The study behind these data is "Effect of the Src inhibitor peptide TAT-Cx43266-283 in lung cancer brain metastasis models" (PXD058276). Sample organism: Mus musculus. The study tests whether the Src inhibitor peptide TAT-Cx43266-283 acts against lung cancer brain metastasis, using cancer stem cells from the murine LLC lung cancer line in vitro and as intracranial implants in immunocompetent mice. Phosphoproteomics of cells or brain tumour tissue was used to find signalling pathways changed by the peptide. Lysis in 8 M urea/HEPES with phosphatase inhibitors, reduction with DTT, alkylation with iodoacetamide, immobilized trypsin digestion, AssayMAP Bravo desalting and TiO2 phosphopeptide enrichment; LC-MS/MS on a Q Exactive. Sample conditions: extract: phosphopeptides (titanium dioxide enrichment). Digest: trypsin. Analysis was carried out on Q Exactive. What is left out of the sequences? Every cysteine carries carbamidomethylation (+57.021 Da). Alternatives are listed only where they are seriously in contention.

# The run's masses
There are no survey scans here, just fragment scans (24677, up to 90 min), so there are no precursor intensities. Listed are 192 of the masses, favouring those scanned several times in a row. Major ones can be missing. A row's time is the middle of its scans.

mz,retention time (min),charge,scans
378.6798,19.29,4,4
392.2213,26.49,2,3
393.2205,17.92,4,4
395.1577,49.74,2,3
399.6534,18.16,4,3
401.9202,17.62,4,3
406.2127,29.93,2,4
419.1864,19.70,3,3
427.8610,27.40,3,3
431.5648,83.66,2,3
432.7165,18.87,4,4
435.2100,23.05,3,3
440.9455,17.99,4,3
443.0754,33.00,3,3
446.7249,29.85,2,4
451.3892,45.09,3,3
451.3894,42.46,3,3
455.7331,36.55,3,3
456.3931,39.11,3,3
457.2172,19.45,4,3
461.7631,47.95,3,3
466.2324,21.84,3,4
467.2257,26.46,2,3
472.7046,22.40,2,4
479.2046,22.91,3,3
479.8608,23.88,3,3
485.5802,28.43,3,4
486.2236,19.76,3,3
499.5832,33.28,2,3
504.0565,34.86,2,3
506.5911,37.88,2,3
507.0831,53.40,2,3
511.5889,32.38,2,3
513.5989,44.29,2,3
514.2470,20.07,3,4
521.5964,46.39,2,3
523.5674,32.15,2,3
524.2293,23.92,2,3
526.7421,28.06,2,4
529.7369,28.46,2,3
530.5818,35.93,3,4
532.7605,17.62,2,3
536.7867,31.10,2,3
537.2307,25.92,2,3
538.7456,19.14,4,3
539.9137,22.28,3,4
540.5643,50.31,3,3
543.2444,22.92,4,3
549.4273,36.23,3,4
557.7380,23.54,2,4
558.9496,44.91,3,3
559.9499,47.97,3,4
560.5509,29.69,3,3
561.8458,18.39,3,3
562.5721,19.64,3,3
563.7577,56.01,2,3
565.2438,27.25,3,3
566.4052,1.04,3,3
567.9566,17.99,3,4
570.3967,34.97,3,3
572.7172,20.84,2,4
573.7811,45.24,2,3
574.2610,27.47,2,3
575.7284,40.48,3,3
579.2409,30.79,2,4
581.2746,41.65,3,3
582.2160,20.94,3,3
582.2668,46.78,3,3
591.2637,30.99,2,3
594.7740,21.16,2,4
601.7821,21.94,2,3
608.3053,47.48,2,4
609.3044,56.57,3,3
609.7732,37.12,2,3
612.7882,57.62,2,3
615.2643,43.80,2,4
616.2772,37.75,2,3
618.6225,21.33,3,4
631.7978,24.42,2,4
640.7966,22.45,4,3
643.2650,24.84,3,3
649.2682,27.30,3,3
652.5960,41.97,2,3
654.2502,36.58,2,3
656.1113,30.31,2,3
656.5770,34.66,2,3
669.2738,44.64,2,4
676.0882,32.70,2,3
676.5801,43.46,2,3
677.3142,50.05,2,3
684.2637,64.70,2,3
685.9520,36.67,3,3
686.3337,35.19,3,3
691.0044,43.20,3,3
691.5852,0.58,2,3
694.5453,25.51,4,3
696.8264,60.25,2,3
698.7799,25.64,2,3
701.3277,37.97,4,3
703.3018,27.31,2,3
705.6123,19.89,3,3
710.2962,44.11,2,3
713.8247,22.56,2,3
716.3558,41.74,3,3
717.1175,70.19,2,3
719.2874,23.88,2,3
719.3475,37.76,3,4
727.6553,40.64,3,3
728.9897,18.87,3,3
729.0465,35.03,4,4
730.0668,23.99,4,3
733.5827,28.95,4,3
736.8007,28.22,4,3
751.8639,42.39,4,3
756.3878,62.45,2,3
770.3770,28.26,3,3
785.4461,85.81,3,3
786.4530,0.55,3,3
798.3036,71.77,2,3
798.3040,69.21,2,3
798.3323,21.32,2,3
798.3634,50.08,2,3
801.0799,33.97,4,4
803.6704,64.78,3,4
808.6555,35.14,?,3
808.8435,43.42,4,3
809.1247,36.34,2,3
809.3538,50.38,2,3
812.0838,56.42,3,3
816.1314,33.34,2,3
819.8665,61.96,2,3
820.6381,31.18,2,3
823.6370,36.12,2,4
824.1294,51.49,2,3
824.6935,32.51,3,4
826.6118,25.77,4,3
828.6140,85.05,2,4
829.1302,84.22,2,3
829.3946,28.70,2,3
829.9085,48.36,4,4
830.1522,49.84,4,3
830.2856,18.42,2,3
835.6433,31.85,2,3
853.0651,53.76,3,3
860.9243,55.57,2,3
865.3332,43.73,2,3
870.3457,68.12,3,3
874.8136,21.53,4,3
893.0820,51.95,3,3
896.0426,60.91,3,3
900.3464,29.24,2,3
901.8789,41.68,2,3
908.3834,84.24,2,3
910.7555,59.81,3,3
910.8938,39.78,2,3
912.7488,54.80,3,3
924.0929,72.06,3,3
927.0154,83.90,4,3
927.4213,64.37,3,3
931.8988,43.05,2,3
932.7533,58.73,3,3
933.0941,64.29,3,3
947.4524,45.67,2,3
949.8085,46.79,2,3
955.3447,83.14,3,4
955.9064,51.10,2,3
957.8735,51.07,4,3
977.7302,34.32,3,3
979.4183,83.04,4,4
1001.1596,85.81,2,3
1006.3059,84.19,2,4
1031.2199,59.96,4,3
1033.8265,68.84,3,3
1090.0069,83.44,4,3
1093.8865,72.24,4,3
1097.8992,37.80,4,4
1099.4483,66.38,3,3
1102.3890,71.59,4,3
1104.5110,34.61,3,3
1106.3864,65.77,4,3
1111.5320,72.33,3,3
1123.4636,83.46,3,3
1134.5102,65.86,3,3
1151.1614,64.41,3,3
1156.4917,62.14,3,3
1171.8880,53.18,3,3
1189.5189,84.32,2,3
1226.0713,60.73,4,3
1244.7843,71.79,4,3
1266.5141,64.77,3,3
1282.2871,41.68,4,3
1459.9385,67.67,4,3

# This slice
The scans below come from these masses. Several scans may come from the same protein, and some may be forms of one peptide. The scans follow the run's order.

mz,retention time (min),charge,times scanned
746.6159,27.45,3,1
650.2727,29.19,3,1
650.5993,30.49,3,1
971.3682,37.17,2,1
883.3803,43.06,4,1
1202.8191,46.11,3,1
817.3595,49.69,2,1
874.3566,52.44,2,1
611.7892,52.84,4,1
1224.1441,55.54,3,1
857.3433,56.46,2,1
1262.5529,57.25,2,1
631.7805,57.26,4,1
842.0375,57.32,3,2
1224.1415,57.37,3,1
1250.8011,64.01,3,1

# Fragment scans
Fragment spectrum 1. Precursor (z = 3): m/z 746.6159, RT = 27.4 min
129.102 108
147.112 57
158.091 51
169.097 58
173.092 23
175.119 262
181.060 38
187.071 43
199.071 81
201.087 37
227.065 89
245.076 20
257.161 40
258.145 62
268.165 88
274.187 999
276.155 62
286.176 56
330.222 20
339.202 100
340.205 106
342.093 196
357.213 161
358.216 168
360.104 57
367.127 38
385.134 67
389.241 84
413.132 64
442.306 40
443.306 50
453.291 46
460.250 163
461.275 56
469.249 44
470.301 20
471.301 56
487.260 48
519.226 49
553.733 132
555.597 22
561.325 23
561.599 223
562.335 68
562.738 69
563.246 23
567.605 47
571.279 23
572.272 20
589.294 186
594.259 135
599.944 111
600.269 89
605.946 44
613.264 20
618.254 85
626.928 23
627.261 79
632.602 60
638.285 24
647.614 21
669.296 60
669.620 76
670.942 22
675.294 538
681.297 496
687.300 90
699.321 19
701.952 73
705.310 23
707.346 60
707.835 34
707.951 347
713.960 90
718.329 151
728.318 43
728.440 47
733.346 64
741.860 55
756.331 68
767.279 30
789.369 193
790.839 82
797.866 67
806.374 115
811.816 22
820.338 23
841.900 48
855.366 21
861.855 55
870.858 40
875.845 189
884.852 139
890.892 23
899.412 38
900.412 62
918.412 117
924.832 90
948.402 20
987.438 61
Explained peaks: 175.119: y(1); 274.187: y(2); 460.250: y(4); 589.294: y(5); 718.329: y(6); 789.369: y(7); 918.412: y(8); 699.321: y(11)^2+; 756.331: y(13)^2+; 245.076: b(2); 360.104: b(3); 158.091: y(1)-NH3; 257.161: y(2)-NH3; 571.279: y(5)-H2O; 572.272: y(5)-NH3; 900.412: y(8)-H2O; 987.438: y(9)-H3PO4; 707.346: y(13)-H3PO4^2+; 790.839: y(14)-H3PO4^2+; 855.366: y(15)-H3PO4^2+; 890.892: y(16)-H3PO4^2+; 948.402: y(17)-H3PO4^2+; 227.065: b(2)-H2O; 342.093: b(3)-H2O; 413.132: b(4)-H2O; 713.960: precursor-H3PO4^3+
Possible peptides:
1. EDDAES(+79.97)GGRRS(+79.97)EAEEGEVR [firm, 99%]
From: Band 4.1-like protein 1 (Epb41l1, Q9Z2H5)

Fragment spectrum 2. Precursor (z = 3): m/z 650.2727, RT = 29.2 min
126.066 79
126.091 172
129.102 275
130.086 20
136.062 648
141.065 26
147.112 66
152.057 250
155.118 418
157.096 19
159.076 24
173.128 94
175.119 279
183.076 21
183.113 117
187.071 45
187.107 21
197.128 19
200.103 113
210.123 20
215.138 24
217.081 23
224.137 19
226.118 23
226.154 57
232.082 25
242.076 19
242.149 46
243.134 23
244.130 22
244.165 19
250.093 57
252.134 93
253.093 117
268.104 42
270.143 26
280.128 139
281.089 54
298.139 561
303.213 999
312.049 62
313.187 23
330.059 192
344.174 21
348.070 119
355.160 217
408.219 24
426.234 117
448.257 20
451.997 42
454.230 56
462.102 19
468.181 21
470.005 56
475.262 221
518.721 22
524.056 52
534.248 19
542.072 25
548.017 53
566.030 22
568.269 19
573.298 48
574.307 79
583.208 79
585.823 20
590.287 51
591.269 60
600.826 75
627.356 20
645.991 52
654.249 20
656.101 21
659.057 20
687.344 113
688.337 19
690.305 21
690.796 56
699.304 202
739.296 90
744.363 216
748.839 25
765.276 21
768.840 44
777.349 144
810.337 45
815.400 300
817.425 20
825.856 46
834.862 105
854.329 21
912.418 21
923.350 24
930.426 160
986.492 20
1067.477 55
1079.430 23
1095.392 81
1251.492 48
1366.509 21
Explained peaks: 175.119: y(1); 303.213: y(2); 475.262: y(4); 590.287: y(5); 687.344: y(6); 344.174: y(6)^2+; 744.363: y(7); 815.400: y(8); 930.426: y(9); 1067.477: y(10); 534.248: y(10)^2+; 591.269: y(11)^2+; 699.304: y(13)^2+; 748.839: y(14)^2+; 777.349: y(15)^2+; 834.862: y(16)^2+; 281.089: b(2); 912.418: y(9)-H2O; 690.305: y(13)-H2O^2+; 690.796: y(13)-NH3^2+; 768.840: y(15)-NH3^2+; 825.856: y(16)-H2O^2+; 183.113: b(2)-H3PO4; 298.139: b(3)-H3PO4; 355.160: b(4)-H3PO4; 454.230: b(5)-H3PO4; 518.721: b(10)-H3PO4^2+; 253.093: a(2); 129.102: internal-GV-CO; 157.096: internal-GV; 159.076: internal-DA-CO; 187.071: internal-DA; 187.107: internal-VS; 217.081: internal-SE; 226.118: internal-AGP; 244.130: internal-DK; 468.181: internal-SENH
Possible peptides:
1. S(+79.97)LDGVSENHDAGPDGDKR [firm, 99%]
From: a variant or close relative of Band 4.1-like protein 1 (Epb41l1, Q9Z2H5)

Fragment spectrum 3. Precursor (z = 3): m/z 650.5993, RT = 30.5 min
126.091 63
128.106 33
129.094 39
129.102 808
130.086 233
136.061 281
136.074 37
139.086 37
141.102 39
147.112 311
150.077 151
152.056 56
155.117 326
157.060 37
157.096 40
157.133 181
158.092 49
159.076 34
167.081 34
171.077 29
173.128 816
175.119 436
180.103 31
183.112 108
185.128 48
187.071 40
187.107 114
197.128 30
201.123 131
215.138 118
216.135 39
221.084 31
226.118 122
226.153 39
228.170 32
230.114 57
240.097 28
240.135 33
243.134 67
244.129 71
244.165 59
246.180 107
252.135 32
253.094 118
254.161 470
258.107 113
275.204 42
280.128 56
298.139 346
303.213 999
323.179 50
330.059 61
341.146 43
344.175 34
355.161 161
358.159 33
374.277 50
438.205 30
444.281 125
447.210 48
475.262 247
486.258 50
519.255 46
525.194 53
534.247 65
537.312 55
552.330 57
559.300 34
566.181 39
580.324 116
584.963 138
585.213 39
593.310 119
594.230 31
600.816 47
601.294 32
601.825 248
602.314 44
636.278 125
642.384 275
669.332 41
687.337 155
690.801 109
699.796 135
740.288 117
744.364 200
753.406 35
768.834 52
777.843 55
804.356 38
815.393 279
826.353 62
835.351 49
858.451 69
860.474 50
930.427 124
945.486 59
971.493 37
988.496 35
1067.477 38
Relative to scan 2, this peptide measures about 0.98 Da heavier. Recurring here: scan 2's y(4), y(6), y(6)^2+, y(7), y(8), y(9), y(10) and y(10)^2+.
Explained peaks: 175.119: y(1); 303.213: y(2); 475.262: y(4); 687.337: y(6); 344.175: y(6)^2+; 744.364: y(7); 815.393: y(8); 930.427: y(9); 1067.477: y(10); 534.247: y(10)^2+; 201.123: b(2); 158.092: y(1)-NH3; 669.332: y(6)-H2O; 690.801: y(13)-H3PO4^2+; 768.834: y(15)-H3PO4^2+; 826.353: y(16)-H3PO4^2+; 183.112: b(2)-H2O; 298.139: b(3)-H2O; 355.161: b(4)-H2O; 173.128: a(2); 226.118: internal-AGP; 341.146: internal-DAGP
Possible peptides:
1. SLDGVS(+79.97)EN(+0.98)HDAGPDGDKR [good, 90%]
From: a variant or close relative of Band 4.1-like protein 1 (Epb41l1, Q9Z2H5)

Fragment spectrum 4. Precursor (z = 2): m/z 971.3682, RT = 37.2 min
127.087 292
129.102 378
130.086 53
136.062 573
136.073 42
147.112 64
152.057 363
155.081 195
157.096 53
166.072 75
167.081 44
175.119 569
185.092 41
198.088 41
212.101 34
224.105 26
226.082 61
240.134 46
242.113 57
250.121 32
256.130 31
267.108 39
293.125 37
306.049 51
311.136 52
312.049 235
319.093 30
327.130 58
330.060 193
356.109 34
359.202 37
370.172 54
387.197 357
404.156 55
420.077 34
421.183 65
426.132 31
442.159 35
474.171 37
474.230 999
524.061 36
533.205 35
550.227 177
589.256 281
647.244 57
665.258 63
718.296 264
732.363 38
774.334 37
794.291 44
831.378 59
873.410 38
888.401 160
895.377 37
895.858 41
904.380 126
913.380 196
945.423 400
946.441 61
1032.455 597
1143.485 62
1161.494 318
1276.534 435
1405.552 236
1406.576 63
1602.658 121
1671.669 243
Explained peaks: 175.119: y(1); 387.197: y(3); 474.230: y(4); 589.256: y(5); 718.296: y(6); 831.378: y(7); 888.401: y(8); 945.423: y(9); 1032.455: y(10); 1161.494: y(11); 1276.534: y(12); 1405.552: y(13); 155.081: b(2); 242.113: b(3); 370.172: y(3)-NH3; 1143.485: y(11)-H2O; 1602.658: y(15)-H3PO4; 224.105: b(3)-H2O; 311.136: b(4)-H3PO4; 127.087: a(2); 157.096: internal-PS-CO; 167.081: internal-PS-H2O; 185.092: internal-PS
Possible peptides:
1. GPSS(+79.97)QEDESGGLEDSPDR [firm, 98%]
From: Band 4.1-like protein 1 (Epb41l1, Q9Z2H5)

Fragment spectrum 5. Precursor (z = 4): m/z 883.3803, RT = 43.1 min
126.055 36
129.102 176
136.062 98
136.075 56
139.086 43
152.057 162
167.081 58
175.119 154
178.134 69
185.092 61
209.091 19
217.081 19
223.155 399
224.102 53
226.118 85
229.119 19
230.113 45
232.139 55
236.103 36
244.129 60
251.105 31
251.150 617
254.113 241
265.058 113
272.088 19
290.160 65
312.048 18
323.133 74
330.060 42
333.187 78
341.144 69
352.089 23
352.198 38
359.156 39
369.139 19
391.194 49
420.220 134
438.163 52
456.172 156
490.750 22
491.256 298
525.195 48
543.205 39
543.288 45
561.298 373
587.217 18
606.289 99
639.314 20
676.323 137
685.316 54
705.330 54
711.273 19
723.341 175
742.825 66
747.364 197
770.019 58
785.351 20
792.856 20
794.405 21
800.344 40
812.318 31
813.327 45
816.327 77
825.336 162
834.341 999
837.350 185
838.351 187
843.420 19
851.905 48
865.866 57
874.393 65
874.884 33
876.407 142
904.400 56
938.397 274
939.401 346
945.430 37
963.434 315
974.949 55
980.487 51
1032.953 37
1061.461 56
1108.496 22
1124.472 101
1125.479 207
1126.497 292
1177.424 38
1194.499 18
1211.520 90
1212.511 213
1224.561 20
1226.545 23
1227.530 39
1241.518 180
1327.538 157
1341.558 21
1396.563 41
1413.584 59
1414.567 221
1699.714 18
Explained peaks: 175.119: y(1); 391.194: y(3); 561.298: y(5); 676.323: y(6); 747.364: y(7); 876.407: y(8); 963.434: y(9); 1126.497: y(10); 1241.518: y(11); 685.316: y(12)^2+; 742.825: y(13)^2+; 800.344: y(14)^2+; 865.866: y(15)^2+; 251.150: b(2); 352.198: b(3); 723.341: b(6); 980.487: b(8); 490.750: b(8)^2+; 639.314: b(11)^2+; 244.129: y(4)-NH3^2+; 543.288: y(5)-H2O; 945.430: y(9)-H2O; 1108.496: y(10)-H2O; 705.330: b(6)-H2O; 794.405: b(14)-H3PO4^2+; 851.905: b(15)-H3PO4^2+; 974.949: b(17)-H3PO4^2+; 1194.499: b(20)-NH3^2+; 223.155: a(2); 359.156: internal-DDK; 136.075: immonium Y
Possible peptides:
1. HLTQQDTRPAEQS(+79.97)LDMDDKDYSEADGLSER [firm, 99%]
From: Band 4.1-like protein 1 (Epb41l1, Q9Z2H5)

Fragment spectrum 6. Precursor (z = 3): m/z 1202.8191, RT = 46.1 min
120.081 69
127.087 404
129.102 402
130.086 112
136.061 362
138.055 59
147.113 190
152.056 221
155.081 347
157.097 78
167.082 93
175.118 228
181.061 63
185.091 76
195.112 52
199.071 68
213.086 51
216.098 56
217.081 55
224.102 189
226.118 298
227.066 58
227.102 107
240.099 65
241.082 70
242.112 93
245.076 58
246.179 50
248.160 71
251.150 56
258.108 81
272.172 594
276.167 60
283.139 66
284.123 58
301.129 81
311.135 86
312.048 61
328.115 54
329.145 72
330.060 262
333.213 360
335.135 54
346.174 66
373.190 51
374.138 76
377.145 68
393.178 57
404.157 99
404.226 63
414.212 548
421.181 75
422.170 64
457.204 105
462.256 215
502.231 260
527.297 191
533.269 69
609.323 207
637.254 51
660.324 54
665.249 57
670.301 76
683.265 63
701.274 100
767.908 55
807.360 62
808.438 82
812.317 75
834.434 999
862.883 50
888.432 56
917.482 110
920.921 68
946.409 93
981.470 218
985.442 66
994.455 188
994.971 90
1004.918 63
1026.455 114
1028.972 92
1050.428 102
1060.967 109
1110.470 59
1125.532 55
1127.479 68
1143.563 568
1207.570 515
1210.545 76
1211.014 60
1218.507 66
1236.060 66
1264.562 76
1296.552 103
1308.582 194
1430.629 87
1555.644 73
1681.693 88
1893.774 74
Explained peaks: 147.113: y(1); 246.179: y(2); 333.213: y(3); 462.256: y(4); 609.323: y(5); 834.434: y(7); 981.470: y(8); 1207.570: y(10); 1026.455: y(18)^2+; 155.081: b(2); 242.112: b(3); 329.145: b(4); 457.204: b(5); 701.274: b(7); 129.102: y(1)-H2O; 130.086: y(1)-NH3; 1143.563: y(10)-CH4SO; 994.455: y(18)-CH4SO^2+; 1060.967: y(19)-H3PO4^2+; 224.102: b(3)-H2O; 311.135: b(4)-H2O; 683.265: b(7)-H2O; 1681.693: b(32)-H3PO4^2+; 127.087: a(2); 374.138: internal-PEM(+15.99); 502.231: internal-PQFE; 120.081: immonium F
Possible peptides:
1. GPSSQEDESGGLEDS(+79.97)PDRGACSTPEM(+15.99)PQFESVK [fair, 70%]
2. GPSSQEDESGGLEDSPDRGACST(+79.97)PEM(+15.99)PQFESVK [speculative, 15%]
3. GPSSQEDESGGLEDSPDRGACS(+79.97)TPEM(+15.99)PQFESVK [speculative, 10%]
4. GPSSQEDES(+79.97)GGLEDSPDRGACSTPEM(+15.99)PQFESVK [speculative, 5%]
From: Band 4.1-like protein 1 (Epb41l1, Q9Z2H5)

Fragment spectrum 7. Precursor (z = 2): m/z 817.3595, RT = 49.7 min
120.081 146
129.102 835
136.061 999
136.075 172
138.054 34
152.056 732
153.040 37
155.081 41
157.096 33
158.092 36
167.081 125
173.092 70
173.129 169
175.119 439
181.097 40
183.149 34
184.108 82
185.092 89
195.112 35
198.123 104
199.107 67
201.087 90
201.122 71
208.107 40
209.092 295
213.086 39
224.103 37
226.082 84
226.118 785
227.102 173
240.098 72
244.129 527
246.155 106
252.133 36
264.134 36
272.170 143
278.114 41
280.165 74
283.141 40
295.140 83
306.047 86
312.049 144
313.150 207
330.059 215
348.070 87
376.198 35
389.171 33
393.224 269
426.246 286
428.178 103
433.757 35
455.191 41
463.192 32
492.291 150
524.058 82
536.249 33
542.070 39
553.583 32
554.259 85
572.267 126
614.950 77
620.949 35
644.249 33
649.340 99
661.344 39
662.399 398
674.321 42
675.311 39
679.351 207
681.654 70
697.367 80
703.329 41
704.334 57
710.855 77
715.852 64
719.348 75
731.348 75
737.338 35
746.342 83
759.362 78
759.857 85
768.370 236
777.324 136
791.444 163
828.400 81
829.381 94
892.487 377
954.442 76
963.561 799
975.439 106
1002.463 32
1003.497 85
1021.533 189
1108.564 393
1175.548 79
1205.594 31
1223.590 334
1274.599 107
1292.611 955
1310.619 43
Explained peaks: 175.119: y(1); 246.155: y(2); 393.224: y(3); 492.291: y(4); 662.399: y(6); 791.444: y(7); 892.487: y(8); 1021.533: y(9); 1108.564: y(10); 1223.590: y(11); 244.129: b(2); 158.092: y(1)-NH3; 376.198: y(3)-NH3; 1292.611: y(12)-H3PO4; 710.855: y(13)-H3PO4^2+; 226.118: b(2)-H2O; 227.102: b(2)-NH3; 313.150: b(3)-H3PO4; 428.178: b(4)-H3PO4; 644.249: b(6)-H3PO4; 572.267: b(11)-H3PO4^2+; 768.370: precursor-H3PO4^2+; 120.081: immonium F
Possible peptides:
1. DKS(+79.97)DSETEGLVFAR [firm, 99%]
From: a variant or close relative of Band 4.1-like protein 1 (Epb41l1, Q9Z2H5)

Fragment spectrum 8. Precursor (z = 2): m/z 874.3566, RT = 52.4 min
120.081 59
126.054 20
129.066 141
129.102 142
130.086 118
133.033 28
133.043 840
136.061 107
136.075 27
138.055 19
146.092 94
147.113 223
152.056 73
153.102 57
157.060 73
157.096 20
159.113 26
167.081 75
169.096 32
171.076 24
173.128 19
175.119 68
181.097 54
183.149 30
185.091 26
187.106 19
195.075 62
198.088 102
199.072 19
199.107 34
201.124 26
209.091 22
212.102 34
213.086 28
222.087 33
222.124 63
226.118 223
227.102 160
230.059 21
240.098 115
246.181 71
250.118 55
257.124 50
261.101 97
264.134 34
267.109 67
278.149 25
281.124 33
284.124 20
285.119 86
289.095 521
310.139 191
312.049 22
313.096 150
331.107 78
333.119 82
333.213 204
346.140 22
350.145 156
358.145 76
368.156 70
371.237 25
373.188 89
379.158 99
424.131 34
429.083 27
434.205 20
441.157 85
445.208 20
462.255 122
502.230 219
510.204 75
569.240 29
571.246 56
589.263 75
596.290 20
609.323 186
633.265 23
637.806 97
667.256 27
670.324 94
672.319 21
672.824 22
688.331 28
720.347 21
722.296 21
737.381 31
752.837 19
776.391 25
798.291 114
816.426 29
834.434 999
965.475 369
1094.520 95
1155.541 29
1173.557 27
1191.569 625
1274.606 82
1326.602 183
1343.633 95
Explained peaks: 147.113: y(1); 246.181: y(2); 333.213: y(3); 462.255: y(4); 609.323: y(5); 737.381: y(6); 834.434: y(7); 965.475: y(8); 1094.520: y(9); 1191.569: y(10); 596.290: y(10)^2+; 129.066: b(2); 289.095: b(3); 129.102: y(1)-H2O; 130.086: y(1)-NH3; 816.426: y(7)-H2O; 1173.557: y(10)-H2O; 1274.606: y(11)-H3PO4; 637.806: y(11)-H3PO4^2+; 261.101: a(3); 159.113: internal-SV-CO; 169.096: internal-SV-H2O; 187.106: internal-SV; 199.107: internal-PE-CO; 209.091: internal-PE-H2O; 226.118: internal-PQ; 227.102: internal-PE; 358.145: internal-PEM; 373.188: internal-PQF; 429.083: internal-CST(+79.97); 502.230: internal-PQFE; 589.263: internal-PQFES; 688.331: internal-PQFESV; 120.081: immonium F; 133.043: immonium C(cam)
Possible peptides:
1. GACST(+79.97)PEMPQFESVK [firm, 98%]
From: Band 4.1-like protein 1 (Epb41l1, Q9Z2H5)

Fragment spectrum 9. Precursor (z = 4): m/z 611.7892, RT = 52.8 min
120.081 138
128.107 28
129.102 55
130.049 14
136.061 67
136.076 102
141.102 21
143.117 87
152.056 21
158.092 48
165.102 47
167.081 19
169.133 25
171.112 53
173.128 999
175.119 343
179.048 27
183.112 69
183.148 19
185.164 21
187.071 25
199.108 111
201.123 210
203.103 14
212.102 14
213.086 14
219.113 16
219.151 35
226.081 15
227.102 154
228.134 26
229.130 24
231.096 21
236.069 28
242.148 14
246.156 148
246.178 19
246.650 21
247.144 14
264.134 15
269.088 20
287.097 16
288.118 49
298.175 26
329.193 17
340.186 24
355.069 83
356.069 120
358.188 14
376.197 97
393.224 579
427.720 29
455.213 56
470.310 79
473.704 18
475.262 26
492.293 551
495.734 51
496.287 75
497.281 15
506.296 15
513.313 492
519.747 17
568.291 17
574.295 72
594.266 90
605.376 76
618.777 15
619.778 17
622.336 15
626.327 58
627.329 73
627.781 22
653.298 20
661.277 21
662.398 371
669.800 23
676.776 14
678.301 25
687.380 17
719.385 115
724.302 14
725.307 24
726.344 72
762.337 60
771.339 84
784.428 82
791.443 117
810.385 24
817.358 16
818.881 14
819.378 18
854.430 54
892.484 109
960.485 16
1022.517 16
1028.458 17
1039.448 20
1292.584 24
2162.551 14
Explained peaks: 175.119: y(1); 246.156: y(2); 393.224: y(3); 492.293: y(4); 246.650: y(4)^2+; 605.376: y(5); 662.398: y(6); 791.443: y(7); 892.484: y(8); 817.358: y(14)^2+; 201.123: b(2); 298.175: b(3); 158.092: y(1)-NH3; 229.130: y(2)-NH3; 376.197: y(3)-NH3; 475.262: y(4)-NH3; 183.112: b(2)-H2O; 173.128: a(2); 143.117: internal-GL-CO; 171.112: internal-GL; 187.071: internal-EG; 199.108: internal-PE-CO; 203.103: internal-ET-CO; 213.086: internal-ET-H2O; 219.113: internal-FA; 219.151: internal-VF-CO; 227.102: internal-PE; 231.096: internal-ET; 247.144: internal-VF; 288.118: internal-TEG; 340.186: internal-LPE; 455.213: internal-PELD; 726.344: internal-PELDRD; 120.081: immonium F
Possible peptides:
1. SLPELDRDKSDS(+79.97)ETEGLVFAR [tentative, 50%]
2. SLPELDRDKS(+79.97)DSETEGLVFAR [tentative, 50%]
From: a variant or close relative of Band 4.1-like protein 1 (Epb41l1, Q9Z2H5)

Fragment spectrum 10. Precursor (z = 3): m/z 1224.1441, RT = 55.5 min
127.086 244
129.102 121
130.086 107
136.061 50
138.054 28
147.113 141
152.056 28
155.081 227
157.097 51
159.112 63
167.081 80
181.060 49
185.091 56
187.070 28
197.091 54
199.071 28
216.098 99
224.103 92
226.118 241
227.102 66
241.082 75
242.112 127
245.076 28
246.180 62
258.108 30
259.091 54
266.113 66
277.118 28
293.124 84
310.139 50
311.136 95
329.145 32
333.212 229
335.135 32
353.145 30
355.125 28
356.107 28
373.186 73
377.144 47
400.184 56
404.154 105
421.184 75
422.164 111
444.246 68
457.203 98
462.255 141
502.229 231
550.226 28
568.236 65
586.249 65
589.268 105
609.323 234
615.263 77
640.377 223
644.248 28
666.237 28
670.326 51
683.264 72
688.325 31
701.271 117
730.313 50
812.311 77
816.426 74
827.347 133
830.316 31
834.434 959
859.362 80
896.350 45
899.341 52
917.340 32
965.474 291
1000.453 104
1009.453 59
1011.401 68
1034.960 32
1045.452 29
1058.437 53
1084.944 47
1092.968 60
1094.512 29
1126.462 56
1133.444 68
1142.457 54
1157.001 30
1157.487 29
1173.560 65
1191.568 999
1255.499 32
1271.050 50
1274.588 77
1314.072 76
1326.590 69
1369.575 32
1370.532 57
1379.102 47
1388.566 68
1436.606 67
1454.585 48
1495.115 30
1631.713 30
Relative to scan 8, the neutral mass is about 1922.71 Da heavier. The peaks in common include scan 8's y(2), y(3), y(4), y(5), y(7), y(8), y(9) and y(10).
Explained peaks: 147.113: y(1); 246.180: y(2); 333.212: y(3); 462.255: y(4); 609.323: y(5); 834.434: y(7); 965.474: y(8); 1094.512: y(9); 1191.568: y(10); 730.313: y(12)^2+; 1058.437: y(18)^2+; 155.081: b(2); 242.112: b(3); 329.145: b(4); 457.203: b(5); 586.249: b(6); 701.271: b(7); 830.316: b(8); 917.340: b(9); 129.102: y(1)-H2O; 130.086: y(1)-NH3; 444.246: y(4)-H2O; 816.426: y(7)-H2O; 1173.560: y(10)-H2O; 1009.453: y(18)-H3PO4^2+; 224.103: b(3)-H2O; 311.136: b(4)-H2O; 568.236: b(6)-H2O; 683.264: b(7)-H2O; 812.311: b(8)-H2O; 899.341: b(9)-H2O; 1126.462: b(12)-H2O; 1255.499: b(13)-H2O; 1370.532: b(14)-H2O; 127.086: a(2); 157.097: internal-PS-CO; 167.081: internal-PS-H2O; 185.091: internal-PS; 216.098: internal-SQ; 226.118: internal-PQ; 227.102: internal-PE; 245.076: internal-ED; 258.108: internal-QE; 277.118: internal-FE; 373.186: internal-PQF; 400.184: internal-PSSQ; 502.229: internal-PQFE; 644.248: internal-PSSQED; 688.325: internal-PQFESV
Possible peptides:
1. GPSSQEDESGGLEDS(+79.97)PDRGACST(+79.97)PEMPQFESVK [tentative, 60%]
2. GPSSQEDESGGLEDS(+79.97)PDRGACS(+79.97)TPEMPQFESVK [speculative, 30%]
From: Band 4.1-like protein 1 (Epb41l1, Q9Z2H5)

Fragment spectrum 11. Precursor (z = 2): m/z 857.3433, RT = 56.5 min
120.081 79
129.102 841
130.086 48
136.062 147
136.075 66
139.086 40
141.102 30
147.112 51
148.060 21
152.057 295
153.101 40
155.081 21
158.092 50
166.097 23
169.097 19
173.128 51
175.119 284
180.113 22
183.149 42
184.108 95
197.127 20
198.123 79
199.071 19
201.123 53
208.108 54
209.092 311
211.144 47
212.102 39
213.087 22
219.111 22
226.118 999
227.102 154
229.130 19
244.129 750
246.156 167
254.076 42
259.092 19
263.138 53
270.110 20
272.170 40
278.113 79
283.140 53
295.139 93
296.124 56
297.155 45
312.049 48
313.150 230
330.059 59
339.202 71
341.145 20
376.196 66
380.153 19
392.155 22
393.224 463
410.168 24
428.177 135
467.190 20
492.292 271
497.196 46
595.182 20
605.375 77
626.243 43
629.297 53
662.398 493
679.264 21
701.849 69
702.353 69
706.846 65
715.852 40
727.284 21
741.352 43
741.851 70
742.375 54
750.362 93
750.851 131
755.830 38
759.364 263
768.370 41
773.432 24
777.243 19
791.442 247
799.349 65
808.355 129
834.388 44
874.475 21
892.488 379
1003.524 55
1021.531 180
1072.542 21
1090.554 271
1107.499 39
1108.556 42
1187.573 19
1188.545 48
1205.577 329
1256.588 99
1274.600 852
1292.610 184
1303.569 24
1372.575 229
Against scan 7, the neutral mass is about 79.97 Da heavier. The peaks in common include scan 7's y(1), y(2), y(3), y(4), y(6), y(7), y(8) and y(9).
Explained peaks: 175.119: y(1); 246.156: y(2); 393.224: y(3); 492.292: y(4); 605.375: y(5); 662.398: y(6); 791.442: y(7); 892.488: y(8); 1021.531: y(9); 244.129: b(2); 158.092: y(1)-NH3; 229.130: y(2)-NH3; 376.196: y(3)-NH3; 773.432: y(7)-H2O; 874.475: y(8)-H2O; 1003.524: y(9)-H2O; 1090.554: y(10)-H3PO4; 1205.577: y(11)-H3PO4; 1372.575: y(12)-H3PO4; 226.118: b(2)-H2O; 227.102: b(2)-NH3; 313.150: b(3)-H3PO4; 428.177: b(4)-H3PO4; 808.355: precursor-H3PO4^2+; 219.111: internal-FA; 120.081: immonium F
Possible peptides:
1. DKS(+79.97)DS(+79.97)ETEGLVFAR [firm, 99%]
From: a variant or close relative of Band 4.1-like protein 1 (Epb41l1, Q9Z2H5)

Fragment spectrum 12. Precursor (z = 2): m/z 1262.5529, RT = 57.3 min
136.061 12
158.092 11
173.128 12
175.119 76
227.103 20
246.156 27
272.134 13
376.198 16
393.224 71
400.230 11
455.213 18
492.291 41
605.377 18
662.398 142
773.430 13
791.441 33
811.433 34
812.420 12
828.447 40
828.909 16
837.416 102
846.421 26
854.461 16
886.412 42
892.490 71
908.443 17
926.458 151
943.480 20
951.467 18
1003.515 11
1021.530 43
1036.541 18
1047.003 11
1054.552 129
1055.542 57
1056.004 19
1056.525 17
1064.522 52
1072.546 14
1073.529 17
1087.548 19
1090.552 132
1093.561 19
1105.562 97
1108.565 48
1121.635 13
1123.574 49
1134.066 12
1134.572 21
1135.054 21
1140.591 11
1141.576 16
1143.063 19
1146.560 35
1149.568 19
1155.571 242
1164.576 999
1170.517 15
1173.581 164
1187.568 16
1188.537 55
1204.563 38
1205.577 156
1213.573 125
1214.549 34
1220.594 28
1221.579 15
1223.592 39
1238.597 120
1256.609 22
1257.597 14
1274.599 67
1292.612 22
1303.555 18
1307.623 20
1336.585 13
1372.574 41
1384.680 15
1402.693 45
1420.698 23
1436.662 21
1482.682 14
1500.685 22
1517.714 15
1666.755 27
Compared with scan 11, this peptide measures about 810.42 Da heavier. Shared peaks include scan 11's y(2), y(3), y(4), y(5), y(6), y(7), y(8) and y(9). Moved by the same mass: scan 11's b(2) to 1054.552 (b(9) here).
Explained peaks: 175.119: y(1); 246.156: y(2); 393.224: y(3); 492.291: y(4); 605.377: y(5); 662.398: y(6); 791.441: y(7); 892.490: y(8); 1021.530: y(9); 1188.537: y(10); 1303.555: y(11); 811.433: b(7); 926.458: b(8); 1054.552: b(9); 1336.585: b(11); 158.092: y(1)-NH3; 376.198: y(3)-NH3; 773.430: y(7)-H2O; 1003.515: y(9)-H2O; 1090.552: y(10)-H3PO4; 1170.517: y(10)-H2O; 1205.577: y(11)-H3PO4; 1372.574: y(12)-H3PO4; 1500.685: y(13)-H3PO4; 886.412: y(15)-H3PO4^2+; 908.443: b(8)-H2O; 1036.541: b(9)-H2O; 1123.574: b(10)-H3PO4; 1238.597: b(11)-H3PO4; 173.128: a(2); 1213.573: precursor-H3PO4^2+; 400.230: internal-RDK; 455.213: internal-PELD
Possible peptides:
1. SLPELDRDKS(+79.97)DS(+79.97)ETEGLVFAR [good, 95%]
From: a variant or close relative of Band 4.1-like protein 1 (Epb41l1, Q9Z2H5)

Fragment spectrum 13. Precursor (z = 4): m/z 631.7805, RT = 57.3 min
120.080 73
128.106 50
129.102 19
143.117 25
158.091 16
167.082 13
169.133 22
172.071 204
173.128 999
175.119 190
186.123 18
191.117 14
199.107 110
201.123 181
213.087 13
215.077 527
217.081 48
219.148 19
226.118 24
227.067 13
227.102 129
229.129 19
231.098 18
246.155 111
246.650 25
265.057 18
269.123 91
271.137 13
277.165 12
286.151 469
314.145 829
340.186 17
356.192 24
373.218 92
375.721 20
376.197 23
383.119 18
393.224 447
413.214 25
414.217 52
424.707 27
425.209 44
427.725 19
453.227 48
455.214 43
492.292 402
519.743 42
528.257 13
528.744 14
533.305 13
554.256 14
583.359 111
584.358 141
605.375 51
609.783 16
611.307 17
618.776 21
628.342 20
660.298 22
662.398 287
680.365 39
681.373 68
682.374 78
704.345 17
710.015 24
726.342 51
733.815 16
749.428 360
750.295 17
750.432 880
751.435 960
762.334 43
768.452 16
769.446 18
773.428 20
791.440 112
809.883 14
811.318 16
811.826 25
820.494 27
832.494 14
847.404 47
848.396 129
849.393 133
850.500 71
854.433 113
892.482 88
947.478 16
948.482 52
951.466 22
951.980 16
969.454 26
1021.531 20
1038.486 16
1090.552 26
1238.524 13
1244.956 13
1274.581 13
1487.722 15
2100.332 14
The same neutral mass as scan 12, in a different charge state and at about the same time. The peaks in common include that scan's y(2), y(3), y(4), y(5), y(6), y(7), y(8) and y(9).
Explained peaks: 175.119: y(1); 246.155: y(2); 393.224: y(3); 492.292: y(4); 246.650: y(4)^2+; 605.375: y(5); 662.398: y(6); 791.440: y(7); 892.482: y(8); 1021.531: y(9); 201.123: b(2); 158.091: y(1)-NH3; 229.129: y(2)-NH3; 376.197: y(3)-NH3; 773.428: y(7)-H2O; 1090.552: y(10)-H3PO4; 455.214: b(8)-NH3^2+; 173.128: a(2); 340.186: internal-LPE; 726.342: internal-PELDRD; 120.080: immonium F
Possible peptides:
1. SLPELDRDKS(+79.97)DS(+79.97)ETEGLVFAR [good, 90%]
2. S(+79.97)LPELDRDKSDS(+79.97)ETEGLVFAR [speculative, 5%]
From: a variant or close relative of Band 4.1-like protein 1 (Epb41l1, Q9Z2H5)

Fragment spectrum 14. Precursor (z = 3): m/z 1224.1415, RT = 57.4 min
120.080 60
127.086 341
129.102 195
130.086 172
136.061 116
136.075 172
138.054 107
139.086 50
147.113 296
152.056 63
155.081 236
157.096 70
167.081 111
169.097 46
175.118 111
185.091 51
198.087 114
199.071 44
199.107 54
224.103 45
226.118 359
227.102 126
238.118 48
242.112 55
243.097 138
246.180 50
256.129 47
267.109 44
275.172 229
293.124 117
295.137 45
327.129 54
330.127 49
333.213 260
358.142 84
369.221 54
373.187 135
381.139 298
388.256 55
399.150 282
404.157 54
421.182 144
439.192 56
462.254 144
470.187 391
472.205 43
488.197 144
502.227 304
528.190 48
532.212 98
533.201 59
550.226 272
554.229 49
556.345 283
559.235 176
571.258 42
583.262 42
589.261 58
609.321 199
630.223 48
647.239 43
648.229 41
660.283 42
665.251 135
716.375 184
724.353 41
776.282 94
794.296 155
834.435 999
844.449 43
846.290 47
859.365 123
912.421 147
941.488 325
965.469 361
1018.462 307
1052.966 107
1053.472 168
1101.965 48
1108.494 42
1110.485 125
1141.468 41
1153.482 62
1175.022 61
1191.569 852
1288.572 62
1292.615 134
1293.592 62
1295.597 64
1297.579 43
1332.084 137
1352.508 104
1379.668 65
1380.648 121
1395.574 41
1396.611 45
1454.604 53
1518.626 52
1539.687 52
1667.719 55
Compared with scan 8, this peptide measures about 1922.70 Da heavier. The peaks in common include scan 8's y(1), y(2), y(3), y(4), y(5), y(7), y(8) and y(10).
Explained peaks: 147.113: y(1); 246.180: y(2); 333.213: y(3); 462.254: y(4); 609.321: y(5); 834.435: y(7); 965.469: y(8); 1191.569: y(10); 1292.615: y(11); 1539.687: y(13); 1667.719: y(15); 912.421: y(16)^2+; 1018.462: y(18)^2+; 1101.965: y(19)^2+; 155.081: b(2); 242.112: b(3); 129.102: y(1)-H2O; 130.086: y(1)-NH3; 1052.966: y(19)-H3PO4^2+; 1110.485: y(20)-H3PO4^2+; 1288.572: y(24)-H3PO4^2+; 1332.084: y(25)-H3PO4^2+; 1396.611: y(26)-H3PO4^2+; 1518.626: y(28)-H3PO4^2+; 224.103: b(3)-H2O; 439.192: b(5)-H3PO4; 127.086: a(2); 157.096: internal-PS-CO; 167.081: internal-PS-H2O; 185.091: internal-PS; 199.107: internal-TP; 226.118: internal-PQ; 227.102: internal-PE; 358.142: internal-PEM; 373.187: internal-PQF; 502.227: internal-PQFE; 589.261: internal-PQFES; 120.080: immonium F; 1053.472: y(19)-H3PO4^2+ M+1
Possible peptides:
1. GPSS(+79.97)QEDESGGLEDS(+79.97)PDRGACSTPEMPQFESVK [fair, 75%]
2. GPS(+79.97)SQEDESGGLEDS(+79.97)PDRGACSTPEMPQFESVK [speculative, 20%]
From: Band 4.1-like protein 1 (Epb41l1, Q9Z2H5)

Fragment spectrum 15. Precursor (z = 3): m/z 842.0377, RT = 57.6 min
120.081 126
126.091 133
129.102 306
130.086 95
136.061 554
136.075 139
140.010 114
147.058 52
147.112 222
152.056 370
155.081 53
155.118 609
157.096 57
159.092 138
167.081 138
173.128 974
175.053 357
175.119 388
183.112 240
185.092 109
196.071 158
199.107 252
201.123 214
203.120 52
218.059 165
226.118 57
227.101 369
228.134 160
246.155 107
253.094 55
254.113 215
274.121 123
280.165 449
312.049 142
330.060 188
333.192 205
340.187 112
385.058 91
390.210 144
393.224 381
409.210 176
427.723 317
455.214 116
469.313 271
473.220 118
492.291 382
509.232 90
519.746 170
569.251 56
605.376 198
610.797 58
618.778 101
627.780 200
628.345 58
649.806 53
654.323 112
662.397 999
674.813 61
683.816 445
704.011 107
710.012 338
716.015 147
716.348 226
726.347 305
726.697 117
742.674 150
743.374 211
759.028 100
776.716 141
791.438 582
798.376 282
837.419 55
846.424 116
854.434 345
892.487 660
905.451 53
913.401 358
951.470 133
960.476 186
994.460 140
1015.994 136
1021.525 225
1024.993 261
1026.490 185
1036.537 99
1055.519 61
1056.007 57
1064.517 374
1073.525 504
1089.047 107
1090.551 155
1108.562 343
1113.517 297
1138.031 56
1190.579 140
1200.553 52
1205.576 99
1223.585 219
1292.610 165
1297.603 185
The same neutral mass as scan 12, at another charge and at about the same time. A modification may sit on another residue here, which would move the fragments between the two sites. Shared peaks include that scan's y(2), y(3), y(4), y(5), y(6), y(7), y(8) and y(9).
Explained peaks: 175.119: y(1); 246.155: y(2); 393.224: y(3); 492.291: y(4); 605.376: y(5); 662.397: y(6); 791.438: y(7); 892.487: y(8); 1021.525: y(9); 1108.562: y(10); 1223.585: y(11); 1090.551: y(10)-H2O; 1205.576: y(11)-H2O; 1292.610: y(12)-H3PO4; 846.424: y(15)-H3PO4^2+; 960.476: y(17)-H3PO4^2+; 1024.993: y(18)-H3PO4^2+; 1073.525: y(19)-H3PO4^2+; 183.112: b(2)-H3PO4; 280.165: b(3)-H3PO4; 409.210: b(4)-H3PO4; 1036.537: b(9)-H3PO4; 140.010: a(1); 253.094: a(2); 340.187: internal-LPE; 455.214: internal-PELD; 120.081: immonium F
Possible peptides:
1. S(+79.97)LPELDRDKS(+79.97)DSETEGLVFAR [good, 90%]
2. S(+79.97)LPELDRDKSDS(+79.97)ETEGLVFAR [speculative, 10%]
From: a variant or close relative of Band 4.1-like protein 1 (Epb41l1, Q9Z2H5)

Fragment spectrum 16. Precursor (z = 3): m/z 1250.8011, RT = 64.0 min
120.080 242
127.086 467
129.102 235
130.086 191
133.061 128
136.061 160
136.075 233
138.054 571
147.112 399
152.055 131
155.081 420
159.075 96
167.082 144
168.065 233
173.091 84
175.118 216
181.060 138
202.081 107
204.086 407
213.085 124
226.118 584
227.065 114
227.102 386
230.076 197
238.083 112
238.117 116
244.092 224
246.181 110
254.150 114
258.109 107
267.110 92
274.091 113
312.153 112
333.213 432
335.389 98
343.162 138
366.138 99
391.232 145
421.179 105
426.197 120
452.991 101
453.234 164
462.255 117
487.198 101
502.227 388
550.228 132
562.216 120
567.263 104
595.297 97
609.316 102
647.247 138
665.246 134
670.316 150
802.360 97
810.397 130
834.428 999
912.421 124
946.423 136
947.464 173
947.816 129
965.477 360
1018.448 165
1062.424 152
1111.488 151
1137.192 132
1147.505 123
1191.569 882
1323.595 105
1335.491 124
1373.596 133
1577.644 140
Explained peaks: 147.112: y(1); 246.181: y(2); 333.213: y(3); 462.255: y(4); 609.316: y(5); 834.428: y(7); 965.477: y(8); 1191.569: y(10); 912.421: y(16)^2+; 1018.448: y(18)^2+; 155.081: b(2); 129.102: y(1)-H2O; 130.086: y(1)-NH3; 947.464: y(8)-H2O; 127.086: a(2); 502.227: internal-PQFE; 120.080: immonium F
Possible peptides:
1. GPSS(+79.97)QEDES(+79.97)GGLEDS(+79.97)PDRGACSTPEMPQFESVK [speculative, 35%]
2. GPS(+79.97)SQEDES(+79.97)GGLEDS(+79.97)PDRGACSTPEMPQFESVK [speculative, 25%]
3. GPS(+79.97)S(+79.97)QEDESGGLEDS(+79.97)PDRGACSTPEMPQFESVK [speculative, 20%]
4. GPS(+79.97)S(+79.97)QEDES(+79.97)GGLEDSPDRGACSTPEMPQFESVK [speculative, 5%]
From: Band 4.1-like protein 1 (Epb41l1, Q9Z2H5), if the peptide is right

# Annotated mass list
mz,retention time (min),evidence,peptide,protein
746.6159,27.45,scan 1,EDDAES(+79.97)GGRRS(+79.97)EAEEGEVR,Epb41l1
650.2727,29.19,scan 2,S(+79.97)LDGVSENHDAGPDGDKR,a variant or close relative of Epb41l1
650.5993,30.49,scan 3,SLDGVS(+79.97)EN(+0.98)HDAGPDGDKR,a variant or close relative of Epb41l1
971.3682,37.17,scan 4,GPSS(+79.97)QEDESGGLEDSPDR,Epb41l1
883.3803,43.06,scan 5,HLTQQDTRPAEQS(+79.97)LDMDDKDYSEADGLSER,Epb41l1
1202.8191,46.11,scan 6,GPSSQEDESGGLEDS(+79.97)PDRGACSTPEM(+15.99)PQFESVK (site uncertain),Epb41l1
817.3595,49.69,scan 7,DKS(+79.97)DSETEGLVFAR,a variant or close relative of Epb41l1
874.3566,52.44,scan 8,GACST(+79.97)PEMPQFESVK,Epb41l1
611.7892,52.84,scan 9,SLPELDRDKSDS(+79.97)ETEGLVFAR (site uncertain),a variant or close relative of Epb41l1
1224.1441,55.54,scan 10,GPSSQEDESGGLEDS(+79.97)PDRGACST(+79.97)PEMPQFESVK (site uncertain),Epb41l1
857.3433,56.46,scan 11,DKS(+79.97)DS(+79.97)ETEGLVFAR,a variant or close relative of Epb41l1
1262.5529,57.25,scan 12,SLPELDRDKS(+79.97)DS(+79.97)ETEGLVFAR,a variant or close relative of Epb41l1
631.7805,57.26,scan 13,SLPELDRDKS(+79.97)DS(+79.97)ETEGLVFAR (site uncertain),a variant or close relative of Epb41l1
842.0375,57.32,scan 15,S(+79.97)LPELDRDKS(+79.97)DSETEGLVFAR (site uncertain),a variant or close relative of Epb41l1
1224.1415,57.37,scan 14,GPSS(+79.97)QEDESGGLEDS(+79.97)PDRGACSTPEMPQFESVK (site uncertain),Epb41l1
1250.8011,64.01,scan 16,GPSS(+79.97)QEDES(+79.97)GGLEDS(+79.97)PDRGACSTPEMPQFESVK (only a guess),"Epb41l1, if the peptide is right"

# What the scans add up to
- Scans 1, 2, 3, 4, 5, 6, 7, 8, 9, 10, 11, 12, 13, 14 and 15: 8 peptides of Band 4.1-like protein 1 (Epb41l1, Q9Z2H5) or of its close relatives. Scan 16 may belong here too.